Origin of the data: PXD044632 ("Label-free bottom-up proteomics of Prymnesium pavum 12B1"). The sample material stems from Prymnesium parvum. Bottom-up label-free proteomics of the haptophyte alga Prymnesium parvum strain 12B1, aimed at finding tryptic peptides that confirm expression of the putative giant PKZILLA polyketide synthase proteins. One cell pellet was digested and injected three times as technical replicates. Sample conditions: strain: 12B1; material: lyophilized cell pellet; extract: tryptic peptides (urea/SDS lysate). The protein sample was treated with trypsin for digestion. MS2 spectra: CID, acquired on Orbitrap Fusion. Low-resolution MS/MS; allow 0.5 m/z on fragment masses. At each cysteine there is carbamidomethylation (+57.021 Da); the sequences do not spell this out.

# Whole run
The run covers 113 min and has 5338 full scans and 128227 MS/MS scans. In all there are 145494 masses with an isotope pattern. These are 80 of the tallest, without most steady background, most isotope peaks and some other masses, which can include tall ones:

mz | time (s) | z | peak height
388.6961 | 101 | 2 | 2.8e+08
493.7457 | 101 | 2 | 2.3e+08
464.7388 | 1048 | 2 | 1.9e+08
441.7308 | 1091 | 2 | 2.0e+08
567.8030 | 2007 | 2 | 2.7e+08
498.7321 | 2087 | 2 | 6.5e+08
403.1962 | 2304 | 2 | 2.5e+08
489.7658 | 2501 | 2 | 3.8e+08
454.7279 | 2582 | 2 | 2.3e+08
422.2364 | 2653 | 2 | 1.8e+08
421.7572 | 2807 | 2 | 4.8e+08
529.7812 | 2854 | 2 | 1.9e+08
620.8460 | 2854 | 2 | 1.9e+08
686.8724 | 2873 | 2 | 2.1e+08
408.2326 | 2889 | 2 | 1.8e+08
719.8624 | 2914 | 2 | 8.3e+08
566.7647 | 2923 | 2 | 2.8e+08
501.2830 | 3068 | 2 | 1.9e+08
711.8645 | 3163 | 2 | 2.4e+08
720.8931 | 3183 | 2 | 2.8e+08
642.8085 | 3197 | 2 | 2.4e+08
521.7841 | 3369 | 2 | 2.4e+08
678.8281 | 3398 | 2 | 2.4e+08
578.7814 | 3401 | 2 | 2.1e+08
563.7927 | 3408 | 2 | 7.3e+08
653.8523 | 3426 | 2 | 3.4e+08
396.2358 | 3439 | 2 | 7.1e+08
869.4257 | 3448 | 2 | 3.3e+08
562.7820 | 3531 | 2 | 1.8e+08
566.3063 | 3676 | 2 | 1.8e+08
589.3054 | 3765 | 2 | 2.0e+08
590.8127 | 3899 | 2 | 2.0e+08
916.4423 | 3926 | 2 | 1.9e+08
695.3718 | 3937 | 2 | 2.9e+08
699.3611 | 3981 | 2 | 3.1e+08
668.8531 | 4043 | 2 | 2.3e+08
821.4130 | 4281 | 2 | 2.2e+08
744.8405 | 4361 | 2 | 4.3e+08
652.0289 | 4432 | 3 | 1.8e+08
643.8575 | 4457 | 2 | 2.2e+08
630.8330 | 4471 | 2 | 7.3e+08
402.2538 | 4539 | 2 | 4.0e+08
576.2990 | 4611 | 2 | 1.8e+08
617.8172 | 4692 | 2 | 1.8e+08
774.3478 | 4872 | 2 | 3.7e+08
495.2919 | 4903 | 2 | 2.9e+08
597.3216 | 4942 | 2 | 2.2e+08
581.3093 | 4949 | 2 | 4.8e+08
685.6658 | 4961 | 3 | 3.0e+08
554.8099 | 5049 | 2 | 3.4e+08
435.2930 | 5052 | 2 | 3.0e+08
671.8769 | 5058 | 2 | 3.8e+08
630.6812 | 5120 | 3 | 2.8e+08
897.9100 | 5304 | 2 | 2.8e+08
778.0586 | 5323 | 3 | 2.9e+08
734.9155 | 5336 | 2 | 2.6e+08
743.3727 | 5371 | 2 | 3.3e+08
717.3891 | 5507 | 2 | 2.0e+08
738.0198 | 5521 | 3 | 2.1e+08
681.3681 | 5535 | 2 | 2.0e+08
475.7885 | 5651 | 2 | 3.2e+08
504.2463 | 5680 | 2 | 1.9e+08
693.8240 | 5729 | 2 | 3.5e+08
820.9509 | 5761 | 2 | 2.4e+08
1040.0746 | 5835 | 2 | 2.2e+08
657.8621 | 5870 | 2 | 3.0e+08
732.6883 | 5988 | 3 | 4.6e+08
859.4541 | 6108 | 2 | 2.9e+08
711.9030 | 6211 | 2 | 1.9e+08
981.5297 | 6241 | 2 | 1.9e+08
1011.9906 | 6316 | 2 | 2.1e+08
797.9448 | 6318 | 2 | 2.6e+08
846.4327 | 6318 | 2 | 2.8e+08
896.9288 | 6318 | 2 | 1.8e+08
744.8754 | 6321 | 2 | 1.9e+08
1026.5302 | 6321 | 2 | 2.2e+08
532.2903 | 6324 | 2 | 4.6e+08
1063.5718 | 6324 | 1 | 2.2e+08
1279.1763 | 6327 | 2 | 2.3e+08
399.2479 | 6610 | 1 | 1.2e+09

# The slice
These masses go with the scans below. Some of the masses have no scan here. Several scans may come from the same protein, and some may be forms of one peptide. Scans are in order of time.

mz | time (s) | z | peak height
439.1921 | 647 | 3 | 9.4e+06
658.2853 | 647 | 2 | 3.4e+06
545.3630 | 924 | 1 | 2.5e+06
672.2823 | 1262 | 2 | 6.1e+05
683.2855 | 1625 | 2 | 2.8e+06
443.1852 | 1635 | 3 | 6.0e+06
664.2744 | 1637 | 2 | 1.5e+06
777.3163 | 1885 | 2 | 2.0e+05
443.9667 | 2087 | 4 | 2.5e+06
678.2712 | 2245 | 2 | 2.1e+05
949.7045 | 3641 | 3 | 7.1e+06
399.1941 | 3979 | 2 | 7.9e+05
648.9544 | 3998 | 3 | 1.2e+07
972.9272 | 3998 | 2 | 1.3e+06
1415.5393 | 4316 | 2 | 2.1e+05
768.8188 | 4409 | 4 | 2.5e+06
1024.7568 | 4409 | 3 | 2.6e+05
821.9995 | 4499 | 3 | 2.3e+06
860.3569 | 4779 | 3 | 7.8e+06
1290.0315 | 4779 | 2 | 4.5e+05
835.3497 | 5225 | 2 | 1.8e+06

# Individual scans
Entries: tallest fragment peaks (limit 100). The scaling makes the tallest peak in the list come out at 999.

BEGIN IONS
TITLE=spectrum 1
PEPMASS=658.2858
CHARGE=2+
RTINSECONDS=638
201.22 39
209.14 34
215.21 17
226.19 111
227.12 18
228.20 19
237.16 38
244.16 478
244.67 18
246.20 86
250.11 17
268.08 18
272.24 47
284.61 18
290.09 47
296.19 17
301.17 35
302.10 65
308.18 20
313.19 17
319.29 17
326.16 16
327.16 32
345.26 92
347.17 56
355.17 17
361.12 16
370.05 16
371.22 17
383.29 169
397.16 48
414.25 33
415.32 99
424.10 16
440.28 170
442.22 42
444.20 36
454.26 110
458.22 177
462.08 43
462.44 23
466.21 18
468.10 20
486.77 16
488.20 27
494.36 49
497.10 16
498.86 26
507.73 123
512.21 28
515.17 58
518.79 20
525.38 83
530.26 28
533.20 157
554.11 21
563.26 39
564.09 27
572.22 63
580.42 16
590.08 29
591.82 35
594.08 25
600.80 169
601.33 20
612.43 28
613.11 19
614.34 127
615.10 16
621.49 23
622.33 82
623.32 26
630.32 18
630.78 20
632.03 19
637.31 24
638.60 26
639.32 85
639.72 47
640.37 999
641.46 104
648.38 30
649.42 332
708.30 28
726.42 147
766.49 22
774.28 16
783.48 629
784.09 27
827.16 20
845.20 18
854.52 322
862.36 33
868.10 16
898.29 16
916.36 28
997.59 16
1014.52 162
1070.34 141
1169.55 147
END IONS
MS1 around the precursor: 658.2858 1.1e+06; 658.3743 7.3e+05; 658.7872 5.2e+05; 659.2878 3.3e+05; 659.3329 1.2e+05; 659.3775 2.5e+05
Rank 1: DGECAGSNAAHVK - 99%
From: ShKT domain-containing protein (AB1Y20_010548, A0AB34IRD8)
Peak annotations: 246.20 is y2 | 383.29 is y3 | 454.26 is y4 | 525.38 is y5 | 639.32 is y6 | 726.42 is y7 | 783.48 is y8 | 854.52 is y9 | 1014.52 is y10 | 507.73 is y10(2+) | 600.80 is y12(2+) | 302.10 is b3 | 462.08 is b4 | 533.20 is b5 | 590.08 is b6 | 862.36 is b9 | 1070.34 is b11 | 1169.55 is b12 | 622.33 is y6-17 | 766.49 is y8-17 | 444.20 is b4-18 | 515.17 is b5-18 | 572.22 is b6-18 | 916.36 is b10-17 | 649.42 is parent-18(2+) | 623.32 is y6-17 13C

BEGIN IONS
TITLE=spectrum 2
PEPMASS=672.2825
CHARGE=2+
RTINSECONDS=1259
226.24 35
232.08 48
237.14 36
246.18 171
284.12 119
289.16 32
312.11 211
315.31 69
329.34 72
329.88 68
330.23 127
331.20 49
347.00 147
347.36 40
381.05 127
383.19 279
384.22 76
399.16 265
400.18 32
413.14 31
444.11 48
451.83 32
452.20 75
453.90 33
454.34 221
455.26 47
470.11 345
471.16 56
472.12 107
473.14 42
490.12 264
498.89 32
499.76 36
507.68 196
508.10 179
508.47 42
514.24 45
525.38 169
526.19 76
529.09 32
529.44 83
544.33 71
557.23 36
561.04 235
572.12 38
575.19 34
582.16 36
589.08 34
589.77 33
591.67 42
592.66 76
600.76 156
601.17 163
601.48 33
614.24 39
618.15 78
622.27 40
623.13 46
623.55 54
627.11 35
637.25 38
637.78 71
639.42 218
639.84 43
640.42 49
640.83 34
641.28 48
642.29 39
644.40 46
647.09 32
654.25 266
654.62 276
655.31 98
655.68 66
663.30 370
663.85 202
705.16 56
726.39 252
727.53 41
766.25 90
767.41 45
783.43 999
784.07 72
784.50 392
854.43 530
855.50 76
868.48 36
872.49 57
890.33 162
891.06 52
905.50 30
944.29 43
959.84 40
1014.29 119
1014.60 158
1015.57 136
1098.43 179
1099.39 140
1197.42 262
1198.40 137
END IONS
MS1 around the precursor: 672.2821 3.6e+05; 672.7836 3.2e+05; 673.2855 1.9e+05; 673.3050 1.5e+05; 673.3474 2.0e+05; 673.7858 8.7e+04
Compared with scan 1, the neutral mass is about 27.99 Da heavier. Recurring here: scan 1's y5, y6, y7, y8, y9, y10, y10(2+) and y12(2+). Shifted by that mass: scan 1's b3 to 330.23, b4 to 490.12, b5 to 561.04, b6 to 618.15, b9 to 890.33.
Rank 1: [Formyl]-DGECAGSNAAHVK - 85%; anything else - 15%
From: ShKT domain-containing protein (AB1Y20_010548, A0AB34IRD8)
Peak annotations: 246.18 is y2 | 383.19 is y3 | 454.34 is y4 | 525.38 is y5 | 639.42 is y6 | 726.39 is y7 | 783.43 is y8 | 854.43 is y9 | 1014.60 is y10 | 507.68 is y10(2+) | 600.76 is y12(2+) | 330.23 is b3 | 490.12 is b4 | 561.04 is b5 | 618.15 is b6 | 705.16 is b7 | 890.33 is b9 | 1098.43 is b11 | 1197.42 is b12 | 312.11 is b3-18 | 472.12 is b4-18 | 944.29 is b10-17 | 663.30 is parent-18(2+) | 384.22 is y3 13C | 455.26 is y4 13C | 526.19 is y5 13C | 727.53 is y7 13C | 855.50 is y9 13C | 1099.39 is b11 13C | 1198.40 is b12 13C

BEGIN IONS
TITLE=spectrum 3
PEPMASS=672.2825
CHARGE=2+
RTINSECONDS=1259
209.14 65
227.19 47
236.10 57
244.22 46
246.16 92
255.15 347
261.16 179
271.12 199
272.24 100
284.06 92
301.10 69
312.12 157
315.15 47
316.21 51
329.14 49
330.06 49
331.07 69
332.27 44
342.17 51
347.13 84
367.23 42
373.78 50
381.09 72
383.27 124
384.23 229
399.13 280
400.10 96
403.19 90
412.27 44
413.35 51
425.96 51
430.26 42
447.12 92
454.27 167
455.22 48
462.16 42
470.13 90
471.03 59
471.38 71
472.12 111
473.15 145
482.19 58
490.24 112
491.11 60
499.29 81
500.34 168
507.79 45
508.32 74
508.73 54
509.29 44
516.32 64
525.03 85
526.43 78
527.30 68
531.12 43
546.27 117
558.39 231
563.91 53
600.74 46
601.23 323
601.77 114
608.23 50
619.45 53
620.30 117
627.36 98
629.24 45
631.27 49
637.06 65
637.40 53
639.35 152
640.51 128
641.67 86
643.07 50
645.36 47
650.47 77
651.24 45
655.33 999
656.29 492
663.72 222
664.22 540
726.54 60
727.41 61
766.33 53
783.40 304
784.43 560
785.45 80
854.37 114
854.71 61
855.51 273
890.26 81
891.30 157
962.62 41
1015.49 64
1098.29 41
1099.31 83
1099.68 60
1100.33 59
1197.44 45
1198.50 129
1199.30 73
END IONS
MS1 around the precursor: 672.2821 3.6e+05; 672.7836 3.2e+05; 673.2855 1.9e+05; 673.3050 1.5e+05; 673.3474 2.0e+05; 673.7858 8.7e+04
Rank 1: [Formyl]-DGECAGSNAAHVK - 35%; anything else - 65%
From: ShKT domain-containing protein (AB1Y20_010548, A0AB34IRD8), if the peptide is right
Peak annotations: 246.16 is y2 | 383.27 is y3 | 454.27 is y4 | 639.35 is y6 | 783.40 is y8 | 854.37 is y9 | 601.23 is y12(2+) | 330.06 is b3 | 490.24 is b4 | 890.26 is b9 | 1098.29 is b11 | 1197.44 is b12 | 766.33 is y8-17 | 312.12 is b3-18 | 472.12 is b4-18 | 462.16 is a4 | 664.22 is parent-17(2+) | 455.22 is y4 13C

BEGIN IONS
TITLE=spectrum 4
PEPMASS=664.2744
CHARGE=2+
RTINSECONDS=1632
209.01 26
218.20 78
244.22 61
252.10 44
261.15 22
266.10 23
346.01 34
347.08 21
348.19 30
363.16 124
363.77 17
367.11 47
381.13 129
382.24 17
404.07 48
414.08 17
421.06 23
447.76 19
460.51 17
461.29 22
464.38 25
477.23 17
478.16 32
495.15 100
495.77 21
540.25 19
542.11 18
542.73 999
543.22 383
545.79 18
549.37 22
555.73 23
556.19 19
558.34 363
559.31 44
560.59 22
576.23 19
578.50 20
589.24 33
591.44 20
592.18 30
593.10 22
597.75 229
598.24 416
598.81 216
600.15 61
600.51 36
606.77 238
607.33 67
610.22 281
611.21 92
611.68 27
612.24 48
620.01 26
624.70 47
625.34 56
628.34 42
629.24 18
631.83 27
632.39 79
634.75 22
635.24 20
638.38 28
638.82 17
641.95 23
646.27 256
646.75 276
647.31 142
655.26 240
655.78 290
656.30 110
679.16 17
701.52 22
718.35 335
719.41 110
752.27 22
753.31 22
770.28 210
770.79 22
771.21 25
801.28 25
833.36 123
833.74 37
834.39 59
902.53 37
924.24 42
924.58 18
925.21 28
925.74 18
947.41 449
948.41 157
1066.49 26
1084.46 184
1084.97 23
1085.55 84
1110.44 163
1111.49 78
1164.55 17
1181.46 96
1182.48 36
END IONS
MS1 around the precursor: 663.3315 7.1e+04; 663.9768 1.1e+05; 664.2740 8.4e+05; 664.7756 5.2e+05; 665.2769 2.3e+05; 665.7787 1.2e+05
Rank 1: DQHNDCPGWAK - 99%
From: ShKT domain-containing protein (AB1Y20_010548, A0AB34IRD8)
Peak annotations: 218.20 is y2 | 461.29 is y4 | 558.34 is y5 | 718.35 is y6 | 833.36 is y7 | 947.41 is y8 | 1084.46 is y9 | 542.73 is y9(2+) | 606.77 is y10(2+) | 244.22 is b2 | 381.13 is b3 | 495.15 is b4 | 610.22 is b5 | 770.28 is b6 | 924.24 is b8 | 1110.44 is b9 | 1181.46 is b10 | 1066.49 is y9-18 | 597.75 is y10-18(2+) | 363.16 is b3-18 | 477.23 is b4-18 | 478.16 is b4-17 | 592.18 is b5-18 | 752.27 is b6-18 | 753.31 is b6-17 | 655.26 is parent-18(2+) | 382.24 is b3 13C | 559.31 is y5 13C | 611.21 is b5 13C | 719.41 is y6 13C | 948.41 is y8 13C | 1111.49 is b9 13C | 1182.48 is b10 13C

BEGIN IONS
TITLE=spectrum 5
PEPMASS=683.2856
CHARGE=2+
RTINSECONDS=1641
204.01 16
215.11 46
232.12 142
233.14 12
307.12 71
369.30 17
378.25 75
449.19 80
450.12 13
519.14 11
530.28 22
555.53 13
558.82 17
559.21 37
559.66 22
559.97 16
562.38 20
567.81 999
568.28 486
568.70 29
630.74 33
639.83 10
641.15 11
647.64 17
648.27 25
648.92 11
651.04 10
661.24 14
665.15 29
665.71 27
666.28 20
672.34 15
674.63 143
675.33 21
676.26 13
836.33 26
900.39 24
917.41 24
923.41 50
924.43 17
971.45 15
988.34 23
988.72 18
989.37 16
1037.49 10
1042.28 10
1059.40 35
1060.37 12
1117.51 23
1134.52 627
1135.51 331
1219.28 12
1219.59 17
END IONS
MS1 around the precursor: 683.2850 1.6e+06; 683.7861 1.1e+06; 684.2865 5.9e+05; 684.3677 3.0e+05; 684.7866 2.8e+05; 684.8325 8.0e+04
Rank 1: ACPNSCNLAACK - 99%
From: ShKT domain-containing protein (AB1Y20_010548, A0AB34IRD8)
Peak annotations: 307.12 is y2 | 378.25 is y3 | 449.19 is y4 | 562.38 is y5 | 836.33 is y7 | 923.41 is y8 | 1134.52 is y10 | 567.81 is y10(2+) | 648.27 is y11(2+) | 232.12 is b2 | 530.28 is b5 | 917.41 is b8 | 988.34 is b9 | 1059.40 is b10 | 1117.51 is y10-17 | 900.39 is b8-17 | 674.63 is parent-18(2+) | 450.12 is y4 13C | 924.43 is y8 13C | 1060.37 is b10 13C | 1135.51 is y10 13C

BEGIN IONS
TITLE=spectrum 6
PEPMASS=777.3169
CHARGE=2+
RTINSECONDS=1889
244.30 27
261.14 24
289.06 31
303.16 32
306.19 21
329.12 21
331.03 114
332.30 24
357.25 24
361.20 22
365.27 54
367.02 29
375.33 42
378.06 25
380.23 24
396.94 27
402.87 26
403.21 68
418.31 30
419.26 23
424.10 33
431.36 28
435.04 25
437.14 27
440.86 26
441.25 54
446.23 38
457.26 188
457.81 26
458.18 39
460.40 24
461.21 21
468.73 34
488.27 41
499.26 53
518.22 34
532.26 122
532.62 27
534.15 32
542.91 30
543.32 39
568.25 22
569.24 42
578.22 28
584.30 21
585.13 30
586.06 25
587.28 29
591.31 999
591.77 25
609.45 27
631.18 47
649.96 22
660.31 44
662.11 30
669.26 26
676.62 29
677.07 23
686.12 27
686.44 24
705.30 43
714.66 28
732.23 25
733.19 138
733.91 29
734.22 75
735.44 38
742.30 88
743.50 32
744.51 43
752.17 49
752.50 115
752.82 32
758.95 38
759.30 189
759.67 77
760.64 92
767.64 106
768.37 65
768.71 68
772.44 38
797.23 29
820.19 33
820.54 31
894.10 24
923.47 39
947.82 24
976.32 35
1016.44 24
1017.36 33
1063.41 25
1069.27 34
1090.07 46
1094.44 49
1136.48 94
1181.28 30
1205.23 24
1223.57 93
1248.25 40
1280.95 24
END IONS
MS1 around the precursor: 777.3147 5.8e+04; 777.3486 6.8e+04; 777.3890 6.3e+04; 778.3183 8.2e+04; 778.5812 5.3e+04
Rank 1: CAVSCGVCQPQCK - 90%
From: ShKT domain-containing protein (AB1Y20_010548, A0AB34IRD8)
Peak annotations: 532.26 is y4 | 660.31 is y5 | 1136.48 is y9 | 1223.57 is y10 | 331.03 is b3 | 578.22 is b5 | 303.16 is a3

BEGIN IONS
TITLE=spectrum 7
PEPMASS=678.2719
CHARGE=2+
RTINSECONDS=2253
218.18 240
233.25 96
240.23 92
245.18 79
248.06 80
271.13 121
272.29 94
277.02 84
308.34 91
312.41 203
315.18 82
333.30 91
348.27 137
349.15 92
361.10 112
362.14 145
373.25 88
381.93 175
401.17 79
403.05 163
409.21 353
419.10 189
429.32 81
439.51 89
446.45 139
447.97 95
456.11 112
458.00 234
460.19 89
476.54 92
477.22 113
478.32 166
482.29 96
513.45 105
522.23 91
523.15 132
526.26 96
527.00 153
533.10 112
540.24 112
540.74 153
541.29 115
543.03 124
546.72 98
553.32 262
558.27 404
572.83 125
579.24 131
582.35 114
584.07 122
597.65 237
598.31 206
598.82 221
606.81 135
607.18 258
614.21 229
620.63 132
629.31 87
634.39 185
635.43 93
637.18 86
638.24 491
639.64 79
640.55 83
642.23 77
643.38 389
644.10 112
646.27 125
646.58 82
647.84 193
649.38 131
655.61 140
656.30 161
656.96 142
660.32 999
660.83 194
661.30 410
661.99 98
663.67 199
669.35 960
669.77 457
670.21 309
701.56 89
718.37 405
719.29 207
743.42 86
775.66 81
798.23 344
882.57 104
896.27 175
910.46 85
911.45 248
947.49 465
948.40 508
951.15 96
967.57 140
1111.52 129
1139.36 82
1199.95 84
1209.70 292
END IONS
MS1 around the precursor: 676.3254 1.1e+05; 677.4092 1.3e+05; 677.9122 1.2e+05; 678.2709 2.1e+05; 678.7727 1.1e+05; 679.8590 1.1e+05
Compared with scan 4, this peptide measures about 27.99 Da heavier. Shared peaks include that scan's y2, y5, y6, y8 and y10(2+). Shifted by that mass: that scan's b3 to 409.21, b4 to 523.15, b5 to 638.24, b6 to 798.23.
Rank 1: [Formyl]-DQHNDCPGWAK - 85%; anything else - 15%
From: ShKT domain-containing protein (AB1Y20_010548, A0AB34IRD8)
Peak annotations: 218.18 is y2 | 558.27 is y5 | 718.37 is y6 | 947.49 is y8 | 606.81 is y10(2+) | 409.21 is b3 | 523.15 is b4 | 638.24 is b5 | 798.23 is b6 | 541.29 is y5-17 | 669.35 is parent-18(2+) | 719.29 is y6 13C

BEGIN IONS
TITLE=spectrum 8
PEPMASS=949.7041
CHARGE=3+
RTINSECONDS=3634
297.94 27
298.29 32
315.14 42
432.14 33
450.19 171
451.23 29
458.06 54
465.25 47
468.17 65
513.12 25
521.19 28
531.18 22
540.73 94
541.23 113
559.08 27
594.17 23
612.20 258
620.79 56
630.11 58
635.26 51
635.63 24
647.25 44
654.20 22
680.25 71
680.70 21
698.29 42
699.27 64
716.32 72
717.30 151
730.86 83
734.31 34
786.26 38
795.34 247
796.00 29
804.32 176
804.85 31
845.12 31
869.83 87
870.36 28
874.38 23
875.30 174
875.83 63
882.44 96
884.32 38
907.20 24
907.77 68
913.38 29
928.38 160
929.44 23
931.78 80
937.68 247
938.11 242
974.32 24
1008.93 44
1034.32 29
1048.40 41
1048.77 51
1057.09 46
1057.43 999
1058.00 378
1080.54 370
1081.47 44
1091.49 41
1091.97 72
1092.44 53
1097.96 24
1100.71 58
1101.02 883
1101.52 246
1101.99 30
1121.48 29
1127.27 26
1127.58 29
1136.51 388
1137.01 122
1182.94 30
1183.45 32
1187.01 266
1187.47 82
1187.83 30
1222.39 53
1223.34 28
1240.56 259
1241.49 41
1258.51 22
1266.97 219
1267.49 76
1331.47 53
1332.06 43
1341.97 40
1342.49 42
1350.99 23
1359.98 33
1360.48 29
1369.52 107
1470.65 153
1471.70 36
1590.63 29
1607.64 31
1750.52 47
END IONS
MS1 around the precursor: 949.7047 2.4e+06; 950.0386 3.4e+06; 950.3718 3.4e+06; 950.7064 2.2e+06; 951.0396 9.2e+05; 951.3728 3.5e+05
Rank 1: QGECTASPDYMHTECPTSCGLCSAK - 99%
From: ShKT domain-containing protein (AB1Y20_010548, A0AB34IRD8)
Peak annotations: 465.25 is y4 | 882.44 is y8 | 1080.54 is y10 | 541.23 is y10(2+) | 1240.56 is y11 | 1369.52 is y12 | 1470.65 is y13 | 869.83 is y15(2+) | 1008.93 is y17(2+) | 1057.43 is y18(2+) | 1101.02 is y19(2+) | 1136.51 is y20(2+) | 1187.01 is y21(2+) | 1266.97 is y22(2+) | 1331.47 is y23(2+) | 1359.98 is y24(2+) | 315.14 is b3 | 647.25 is b6 | 734.31 is b7 | 884.32 is b15(2+) | 716.32 is b7-18 | 717.30 is b7-17 | 928.38 is b9-18 | 1091.49 is b10-18 | 730.86 is b13-18(2+) | 875.30 is b15-18(2+) | 795.34 is y7 or b14-18(2+) | 804.32 is b14(2+) or y14(2+) | 1241.49 is y11 13C | 1471.70 is y13 13C

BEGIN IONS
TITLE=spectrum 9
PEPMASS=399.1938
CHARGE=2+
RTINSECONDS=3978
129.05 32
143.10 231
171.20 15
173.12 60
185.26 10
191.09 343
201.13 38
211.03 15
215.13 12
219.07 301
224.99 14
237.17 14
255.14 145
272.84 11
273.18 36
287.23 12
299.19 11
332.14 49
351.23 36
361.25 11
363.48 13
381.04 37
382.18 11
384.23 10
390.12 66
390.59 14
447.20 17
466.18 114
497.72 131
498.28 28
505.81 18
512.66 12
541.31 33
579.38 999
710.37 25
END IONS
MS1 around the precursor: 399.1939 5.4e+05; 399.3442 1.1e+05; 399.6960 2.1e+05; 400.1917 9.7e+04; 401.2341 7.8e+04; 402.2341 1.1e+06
Rank 1: AM[Oxidation]LDGFK - 95%
From: PH domain-containing protein (AB1Y20_005662, A0AB34J769)
Peak annotations: 351.23 is y3 | 466.18 is y4 | 579.38 is y5 | 219.07 is b2 | 332.14 is b3 | 447.20 is b4 | 129.05 is y1-18 | 201.13 is b2-18 | 191.09 is a2 | 390.12 is parent-18(2+)

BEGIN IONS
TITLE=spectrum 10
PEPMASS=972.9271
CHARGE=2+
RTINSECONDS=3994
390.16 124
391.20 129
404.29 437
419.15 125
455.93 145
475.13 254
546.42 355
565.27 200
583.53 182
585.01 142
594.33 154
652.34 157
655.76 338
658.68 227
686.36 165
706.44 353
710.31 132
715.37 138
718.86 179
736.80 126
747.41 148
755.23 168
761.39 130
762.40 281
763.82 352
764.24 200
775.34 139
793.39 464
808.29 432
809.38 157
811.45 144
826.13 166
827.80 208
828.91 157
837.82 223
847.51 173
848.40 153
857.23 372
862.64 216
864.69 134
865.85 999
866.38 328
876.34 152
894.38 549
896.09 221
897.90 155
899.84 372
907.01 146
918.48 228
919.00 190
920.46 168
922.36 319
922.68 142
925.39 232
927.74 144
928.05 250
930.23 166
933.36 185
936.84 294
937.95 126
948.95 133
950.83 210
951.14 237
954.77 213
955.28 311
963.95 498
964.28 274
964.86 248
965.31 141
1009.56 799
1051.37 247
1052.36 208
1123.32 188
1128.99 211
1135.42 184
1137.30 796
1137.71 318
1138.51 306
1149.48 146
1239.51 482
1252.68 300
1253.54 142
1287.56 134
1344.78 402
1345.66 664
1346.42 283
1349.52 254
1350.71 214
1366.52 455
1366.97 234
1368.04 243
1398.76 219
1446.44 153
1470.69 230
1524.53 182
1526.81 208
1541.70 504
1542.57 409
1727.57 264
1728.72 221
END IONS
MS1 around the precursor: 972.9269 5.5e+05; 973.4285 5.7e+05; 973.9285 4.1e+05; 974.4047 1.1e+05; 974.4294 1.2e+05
Rank 1: TLGFCNDKDTSCAAWAK - 99%
From: ShKT domain-containing protein (AB1Y20_010548, A0AB34IRD8)
Peak annotations: 404.29 is y3 | 475.13 is y4 | 546.42 is y5 | 706.44 is y6 | 793.39 is y7 | 894.38 is y8 | 1009.56 is y9 | 1137.30 is y10 | 1252.68 is y11 | 1366.52 is y12 | 1526.81 is y13 | 763.82 is y13(2+) | 865.85 is y15(2+) | 922.36 is y16(2+) | 419.15 is b4 | 808.29 is b7 | 1051.37 is b9 | 1239.51 is b11 | 1470.69 is b13 | 1541.70 is b14 | 1727.57 is b15 | 775.34 is y7-18 | 918.48 is b8-18 | 1135.42 is b10-17 | 391.20 is a4 | 963.95 is parent-18(2+) | 809.38 is b7 13C | 1052.36 is b9 13C | 1253.54 is y11 13C | 1542.57 is b14 13C | 1728.72 is b15 13C

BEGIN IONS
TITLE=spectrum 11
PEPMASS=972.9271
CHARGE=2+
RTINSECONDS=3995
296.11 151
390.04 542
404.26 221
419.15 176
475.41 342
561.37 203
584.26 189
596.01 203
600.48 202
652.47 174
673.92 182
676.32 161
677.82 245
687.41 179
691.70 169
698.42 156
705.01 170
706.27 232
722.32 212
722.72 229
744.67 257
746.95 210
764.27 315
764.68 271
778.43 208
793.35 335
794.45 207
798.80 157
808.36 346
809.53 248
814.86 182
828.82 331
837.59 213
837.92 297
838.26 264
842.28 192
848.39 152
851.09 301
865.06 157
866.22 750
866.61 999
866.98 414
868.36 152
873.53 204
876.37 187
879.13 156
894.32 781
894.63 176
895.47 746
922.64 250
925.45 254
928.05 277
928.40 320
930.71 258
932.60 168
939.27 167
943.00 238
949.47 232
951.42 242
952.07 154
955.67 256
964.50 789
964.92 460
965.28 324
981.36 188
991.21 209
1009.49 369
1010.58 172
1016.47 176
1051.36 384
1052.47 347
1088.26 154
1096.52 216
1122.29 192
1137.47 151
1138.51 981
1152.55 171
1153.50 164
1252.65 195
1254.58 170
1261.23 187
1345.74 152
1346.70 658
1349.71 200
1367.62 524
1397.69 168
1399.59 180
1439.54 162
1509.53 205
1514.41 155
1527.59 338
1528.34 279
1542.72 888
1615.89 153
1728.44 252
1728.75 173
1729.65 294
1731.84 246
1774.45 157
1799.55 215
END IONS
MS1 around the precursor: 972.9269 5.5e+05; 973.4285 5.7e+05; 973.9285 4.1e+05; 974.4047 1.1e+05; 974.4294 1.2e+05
The same precursor as scan 10 and at about the same time. Shared peaks include that scan's y7, y8, y9, y10, y11, y13(2+), y15(2+) and y16(2+).
Rank 1: TLGFCNDKDTSCAAWAK - 99%
From: ShKT domain-containing protein (AB1Y20_010548, A0AB34IRD8)
Peak annotations: 404.26 is y3 | 475.41 is y4 | 706.27 is y6 | 793.35 is y7 | 894.32 is y8 | 1009.49 is y9 | 1137.47 is y10 | 1252.65 is y11 | 764.27 is y13(2+) | 837.59 is y14(2+) | 866.22 is y15(2+) | 922.64 is y16(2+) | 419.15 is b4 | 808.36 is b7 | 1051.36 is b9 | 1152.55 is b10 | 1399.59 is b12 | 876.37 is y8-18 | 561.37 is b5-18 | 676.32 is b6-17 | 794.45 is y7 13C | 1010.58 is y9 13C

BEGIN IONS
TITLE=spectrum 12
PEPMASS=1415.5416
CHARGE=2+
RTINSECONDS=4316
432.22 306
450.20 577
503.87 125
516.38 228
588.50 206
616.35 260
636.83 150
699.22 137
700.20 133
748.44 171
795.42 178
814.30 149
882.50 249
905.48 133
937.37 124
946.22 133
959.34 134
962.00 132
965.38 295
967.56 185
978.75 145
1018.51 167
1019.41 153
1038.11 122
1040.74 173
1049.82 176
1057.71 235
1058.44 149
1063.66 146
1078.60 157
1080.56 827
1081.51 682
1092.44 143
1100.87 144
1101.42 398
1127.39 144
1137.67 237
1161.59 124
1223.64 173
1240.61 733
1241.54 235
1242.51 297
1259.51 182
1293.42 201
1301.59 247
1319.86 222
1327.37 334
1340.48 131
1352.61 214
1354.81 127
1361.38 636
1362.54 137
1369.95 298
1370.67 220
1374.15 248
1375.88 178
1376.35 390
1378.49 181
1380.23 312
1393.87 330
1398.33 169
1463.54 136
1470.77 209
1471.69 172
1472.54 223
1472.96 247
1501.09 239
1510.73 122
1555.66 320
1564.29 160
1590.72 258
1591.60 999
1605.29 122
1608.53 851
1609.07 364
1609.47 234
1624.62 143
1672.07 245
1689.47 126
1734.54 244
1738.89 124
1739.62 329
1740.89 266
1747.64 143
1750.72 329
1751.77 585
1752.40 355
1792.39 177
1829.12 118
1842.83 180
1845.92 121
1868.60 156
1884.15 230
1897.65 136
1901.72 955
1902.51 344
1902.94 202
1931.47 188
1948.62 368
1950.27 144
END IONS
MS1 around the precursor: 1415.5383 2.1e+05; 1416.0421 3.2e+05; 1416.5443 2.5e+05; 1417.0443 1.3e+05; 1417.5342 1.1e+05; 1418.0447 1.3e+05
Compared with scan 8, this peptide measures about 17.02 Da lighter. Recurring here: scan 8's y8, y10, y11, y13, y18(2+) and y19(2+).
Rank 1: [Gln->pyro-Glu]-QGECTASPDYMHTECPTSCGLCSAK - 99%
From: ShKT domain-containing protein (AB1Y20_010548, A0AB34IRD8)
Peak annotations: 795.42 is y7 | 882.50 is y8 | 1080.56 is y10 | 1240.61 is y11 | 1470.77 is y13 | 1738.89 is y15 | 1901.72 is y16 | 1057.71 is y18(2+) | 1101.42 is y19(2+) | 814.30 is b8 | 1092.44 is b10 | 1590.72 is b14 | 1750.72 is b15 | 1948.62 is b17 | 1352.61 is y12-17 | 699.22 is b7-18 | 1223.64 is b11 or y11-17 | 1081.51 is y10 13C | 1241.54 is y11 13C | 1471.69 is y13 13C

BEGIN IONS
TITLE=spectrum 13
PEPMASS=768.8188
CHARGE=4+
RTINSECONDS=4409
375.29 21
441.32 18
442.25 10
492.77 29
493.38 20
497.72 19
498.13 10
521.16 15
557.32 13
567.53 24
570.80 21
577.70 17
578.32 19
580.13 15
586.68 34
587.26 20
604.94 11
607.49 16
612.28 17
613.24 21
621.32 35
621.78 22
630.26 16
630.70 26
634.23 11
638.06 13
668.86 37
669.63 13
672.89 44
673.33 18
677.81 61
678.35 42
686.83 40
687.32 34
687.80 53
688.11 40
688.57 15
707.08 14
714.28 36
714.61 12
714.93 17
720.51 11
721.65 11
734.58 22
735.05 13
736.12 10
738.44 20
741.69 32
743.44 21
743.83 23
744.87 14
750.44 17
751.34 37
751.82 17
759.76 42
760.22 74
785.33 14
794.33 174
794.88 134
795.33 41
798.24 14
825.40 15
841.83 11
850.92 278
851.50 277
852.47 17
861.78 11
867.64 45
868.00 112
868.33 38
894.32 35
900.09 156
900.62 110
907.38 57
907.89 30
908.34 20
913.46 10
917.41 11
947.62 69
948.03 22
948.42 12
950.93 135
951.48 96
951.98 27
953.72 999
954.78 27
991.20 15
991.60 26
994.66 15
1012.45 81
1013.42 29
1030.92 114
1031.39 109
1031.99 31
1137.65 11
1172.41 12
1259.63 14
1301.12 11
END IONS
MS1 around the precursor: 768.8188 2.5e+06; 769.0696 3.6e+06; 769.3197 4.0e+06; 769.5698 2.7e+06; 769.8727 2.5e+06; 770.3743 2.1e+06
Rank 1: TLCPHSCGVCSIICSDRDESCSSWAK - 99%
From: ShKT domain-containing protein (AB1Y20_010548, A0AB34IRD8)
Peak annotations: 794.33 is y13(2+) | 850.92 is y14(2+) | 907.38 is y15(2+) | 950.93 is y16(2+) | 1030.92 is y17(2+) | 868.00 is y22(3+) | 900.09 is y23(3+) | 953.72 is y24(3+) | 375.29 is b3 | 1012.45 is b9 | 686.83 is b12(2+) | 743.44 is b13(2+) | 678.35 is b6-18 | 1013.42 is b9 13C

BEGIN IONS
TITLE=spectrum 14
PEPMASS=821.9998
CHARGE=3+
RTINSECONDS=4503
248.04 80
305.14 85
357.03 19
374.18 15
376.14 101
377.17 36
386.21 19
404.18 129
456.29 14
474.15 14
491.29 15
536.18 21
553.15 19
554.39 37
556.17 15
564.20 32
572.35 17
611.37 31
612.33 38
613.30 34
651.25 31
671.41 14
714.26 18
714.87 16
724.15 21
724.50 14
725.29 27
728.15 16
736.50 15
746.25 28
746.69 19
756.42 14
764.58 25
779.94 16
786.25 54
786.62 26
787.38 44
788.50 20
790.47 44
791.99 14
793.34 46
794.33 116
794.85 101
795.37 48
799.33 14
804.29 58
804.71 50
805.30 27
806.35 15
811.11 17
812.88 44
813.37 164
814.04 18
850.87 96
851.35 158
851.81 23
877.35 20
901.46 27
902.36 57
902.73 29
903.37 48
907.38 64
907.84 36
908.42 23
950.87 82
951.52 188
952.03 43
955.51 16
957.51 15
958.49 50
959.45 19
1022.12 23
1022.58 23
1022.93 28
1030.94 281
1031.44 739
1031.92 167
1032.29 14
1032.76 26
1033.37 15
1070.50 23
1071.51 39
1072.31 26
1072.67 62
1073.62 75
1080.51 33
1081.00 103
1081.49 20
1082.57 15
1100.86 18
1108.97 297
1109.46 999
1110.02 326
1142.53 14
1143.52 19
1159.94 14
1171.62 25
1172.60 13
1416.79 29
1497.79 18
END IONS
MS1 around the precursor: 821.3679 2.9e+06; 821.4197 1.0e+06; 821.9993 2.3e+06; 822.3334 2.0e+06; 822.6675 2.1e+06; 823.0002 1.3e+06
Against scan 13, this peptide measures about 608.27 Da lighter. Shared peaks include that scan's y13(2+), y14(2+), y15(2+) and y16(2+).
Rank 1: SCGVCSIICSDRDESCSSWAK - 99%
From: ShKT domain-containing protein (AB1Y20_010548, A0AB34IRD8)
Peak annotations: 794.33 is y13(2+) | 851.35 is y14(2+) | 907.38 is y15(2+) | 950.87 is y16(2+) | 1080.51 is y18(2+) | 1109.46 is y19(2+) | 248.04 is b2 | 305.14 is b3 | 564.20 is b5 | 651.25 is b6 | 877.35 is b8 | 746.25 is b7-18 | 611.37 is b11-18(2+) | 376.14 is a4 | 404.18 is y3 or b4 | 1030.94 is y17(2+) or b18(2+)

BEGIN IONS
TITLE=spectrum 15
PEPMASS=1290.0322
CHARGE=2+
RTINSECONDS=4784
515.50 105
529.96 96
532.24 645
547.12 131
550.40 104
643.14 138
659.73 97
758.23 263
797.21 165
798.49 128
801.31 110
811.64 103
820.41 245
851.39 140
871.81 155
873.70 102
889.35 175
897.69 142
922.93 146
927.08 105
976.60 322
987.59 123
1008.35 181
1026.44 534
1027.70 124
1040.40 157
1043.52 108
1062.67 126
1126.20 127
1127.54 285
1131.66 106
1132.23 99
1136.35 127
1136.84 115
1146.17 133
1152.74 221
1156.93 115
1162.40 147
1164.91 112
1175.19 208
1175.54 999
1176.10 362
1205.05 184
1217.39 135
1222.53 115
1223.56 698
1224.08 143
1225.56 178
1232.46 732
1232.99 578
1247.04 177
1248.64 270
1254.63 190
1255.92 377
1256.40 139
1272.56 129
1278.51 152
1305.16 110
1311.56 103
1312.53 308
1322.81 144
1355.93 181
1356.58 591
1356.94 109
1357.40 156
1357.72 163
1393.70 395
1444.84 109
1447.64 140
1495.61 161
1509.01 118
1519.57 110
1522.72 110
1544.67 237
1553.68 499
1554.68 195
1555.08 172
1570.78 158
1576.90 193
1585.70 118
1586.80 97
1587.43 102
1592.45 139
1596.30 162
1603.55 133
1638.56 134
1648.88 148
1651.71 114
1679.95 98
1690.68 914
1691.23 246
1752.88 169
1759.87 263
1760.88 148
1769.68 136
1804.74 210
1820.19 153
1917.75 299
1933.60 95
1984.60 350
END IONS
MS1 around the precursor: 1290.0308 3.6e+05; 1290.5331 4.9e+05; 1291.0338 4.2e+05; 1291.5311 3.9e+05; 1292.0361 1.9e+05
Compared with scan 6, the neutral mass is about 1025.43 Da heavier. The peaks in common include scan 6's y4, y9 and y10. Shifted by that mass: that scan's b3 to 1356.58 (b12 here), b5 to 1603.55 (b14 here).
Rank 1: DNPGFMNLHCAVSCGVCQPQCK - 99%
From: ShKT domain-containing protein (AB1Y20_010548, A0AB34IRD8)
Peak annotations: 532.24 is y4 | 820.41 is y6 | 976.60 is y8 | 1136.35 is y9 | 1223.56 is y10 | 1393.70 is y12 | 1553.68 is y13 | 1690.68 is y14 | 1917.75 is y16 | 1175.54 is y20(2+) | 1232.46 is y21(2+) | 889.35 is b8 | 1026.44 is b9 | 1356.58 is b12 | 1603.55 is b14 | 1759.87 is b16 | 758.23 is b7-18 | 1008.35 is b9-18 | 1585.70 is b14-18 | 1554.68 is y13 13C | 1586.80 is b14-18 13C | 1760.88 is b16 13C

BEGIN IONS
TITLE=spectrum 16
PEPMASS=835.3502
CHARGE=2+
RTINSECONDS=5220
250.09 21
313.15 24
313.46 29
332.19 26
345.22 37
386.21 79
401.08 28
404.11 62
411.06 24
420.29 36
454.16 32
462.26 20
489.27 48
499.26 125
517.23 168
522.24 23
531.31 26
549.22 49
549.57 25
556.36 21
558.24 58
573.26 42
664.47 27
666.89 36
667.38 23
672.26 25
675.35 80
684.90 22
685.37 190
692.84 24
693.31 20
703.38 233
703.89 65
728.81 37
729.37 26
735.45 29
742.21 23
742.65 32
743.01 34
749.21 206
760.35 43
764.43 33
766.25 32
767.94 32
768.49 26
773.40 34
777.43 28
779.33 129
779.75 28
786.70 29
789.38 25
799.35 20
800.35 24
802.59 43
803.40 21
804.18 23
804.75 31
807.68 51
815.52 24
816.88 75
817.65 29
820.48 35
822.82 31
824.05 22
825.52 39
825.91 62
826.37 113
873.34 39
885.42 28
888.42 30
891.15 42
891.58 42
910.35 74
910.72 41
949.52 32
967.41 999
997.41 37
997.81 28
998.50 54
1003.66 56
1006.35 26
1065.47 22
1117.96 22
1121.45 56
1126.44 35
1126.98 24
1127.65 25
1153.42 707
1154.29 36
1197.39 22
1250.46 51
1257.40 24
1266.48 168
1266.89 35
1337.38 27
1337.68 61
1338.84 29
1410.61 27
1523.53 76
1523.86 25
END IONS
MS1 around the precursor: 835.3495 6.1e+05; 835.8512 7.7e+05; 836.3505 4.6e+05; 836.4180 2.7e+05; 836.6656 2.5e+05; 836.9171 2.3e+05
Rank 1: TACALWGMDDECIK - 99%
From: ShKT domain-containing protein (AB1Y20_010548, A0AB34IRD8)
Peak annotations: 420.29 is y3 | 549.22 is y4 | 779.33 is y6 | 910.35 is y7 | 967.41 is y8 | 1153.42 is y9 | 1266.48 is y10 | 749.21 is y12(2+) | 404.11 is b4 | 517.23 is b5 | 703.38 is b6 | 760.35 is b7 | 1006.35 is b9 | 1121.45 is b10 | 1250.46 is b11 | 1410.61 is b12 | 1523.53 is b13 | 531.31 is y4-18 | 386.21 is b4-18 | 499.26 is b5-18 | 685.37 is b6-18 | 873.34 is b8-18 | 489.27 is a5 | 675.35 is a6 | 826.37 is parent-18(2+) | 1154.29 is y9 13C

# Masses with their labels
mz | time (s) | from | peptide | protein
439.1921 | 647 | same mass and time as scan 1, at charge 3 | DGECAGSNAAHVK | ShKT domain-containing protein (A0AB34IRD8)
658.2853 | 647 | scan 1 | DGECAGSNAAHVK | ShKT domain-containing protein (A0AB34IRD8)
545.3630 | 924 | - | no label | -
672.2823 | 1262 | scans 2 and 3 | [Formyl]-DGECAGSNAAHVK | ShKT domain-containing protein (A0AB34IRD8)
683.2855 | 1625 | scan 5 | ACPNSCNLAACK | ShKT domain-containing protein (A0AB34IRD8)
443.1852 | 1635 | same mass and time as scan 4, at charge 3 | DQHNDCPGWAK | ShKT domain-containing protein (A0AB34IRD8)
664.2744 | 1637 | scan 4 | DQHNDCPGWAK | ShKT domain-containing protein (A0AB34IRD8)
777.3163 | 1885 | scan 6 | CAVSCGVCQPQCK | ShKT domain-containing protein (A0AB34IRD8)
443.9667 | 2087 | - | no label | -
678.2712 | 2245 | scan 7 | [Formyl]-DQHNDCPGWAK | ShKT domain-containing protein (A0AB34IRD8)
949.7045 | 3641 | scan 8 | QGECTASPDYMHTECPTSCGLCSAK | ShKT domain-containing protein (A0AB34IRD8)
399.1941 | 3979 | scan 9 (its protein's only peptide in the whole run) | AM[Oxidation]LDGFK | PH domain-containing protein (A0AB34J769) (rests on one peptide)
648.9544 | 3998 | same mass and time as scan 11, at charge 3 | TLGFCNDKDTSCAAWAK | ShKT domain-containing protein (A0AB34IRD8)
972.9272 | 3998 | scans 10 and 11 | TLGFCNDKDTSCAAWAK | ShKT domain-containing protein (A0AB34IRD8)
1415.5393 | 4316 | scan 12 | [Gln->pyro-Glu]-QGECTASPDYMHTECPTSCGLCSAK | ShKT domain-containing protein (A0AB34IRD8)
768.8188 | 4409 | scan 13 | TLCPHSCGVCSIICSDRDESCSSWAK | ShKT domain-containing protein (A0AB34IRD8)
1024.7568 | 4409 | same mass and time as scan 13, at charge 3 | TLCPHSCGVCSIICSDRDESCSSWAK | ShKT domain-containing protein (A0AB34IRD8)
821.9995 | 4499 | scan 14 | SCGVCSIICSDRDESCSSWAK | ShKT domain-containing protein (A0AB34IRD8)
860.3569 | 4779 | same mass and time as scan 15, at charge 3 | DNPGFMNLHCAVSCGVCQPQCK | ShKT domain-containing protein (A0AB34IRD8)
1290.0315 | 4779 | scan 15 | DNPGFMNLHCAVSCGVCQPQCK | ShKT domain-containing protein (A0AB34IRD8)
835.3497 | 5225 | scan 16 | TACALWGMDDECIK | ShKT domain-containing protein (A0AB34IRD8)

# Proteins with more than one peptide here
- Scans 1, 2, 4, 5, 6, 7, 8, 10, 11, 12, 13, 14, 15 and 16: 10 peptides of ShKT domain-containing protein (AB1Y20_010548, A0AB34IRD8). These scans cover residues 20-100, 119-151, 165-176 and 186-199 of its 271 residues. Scan 3 may belong here too.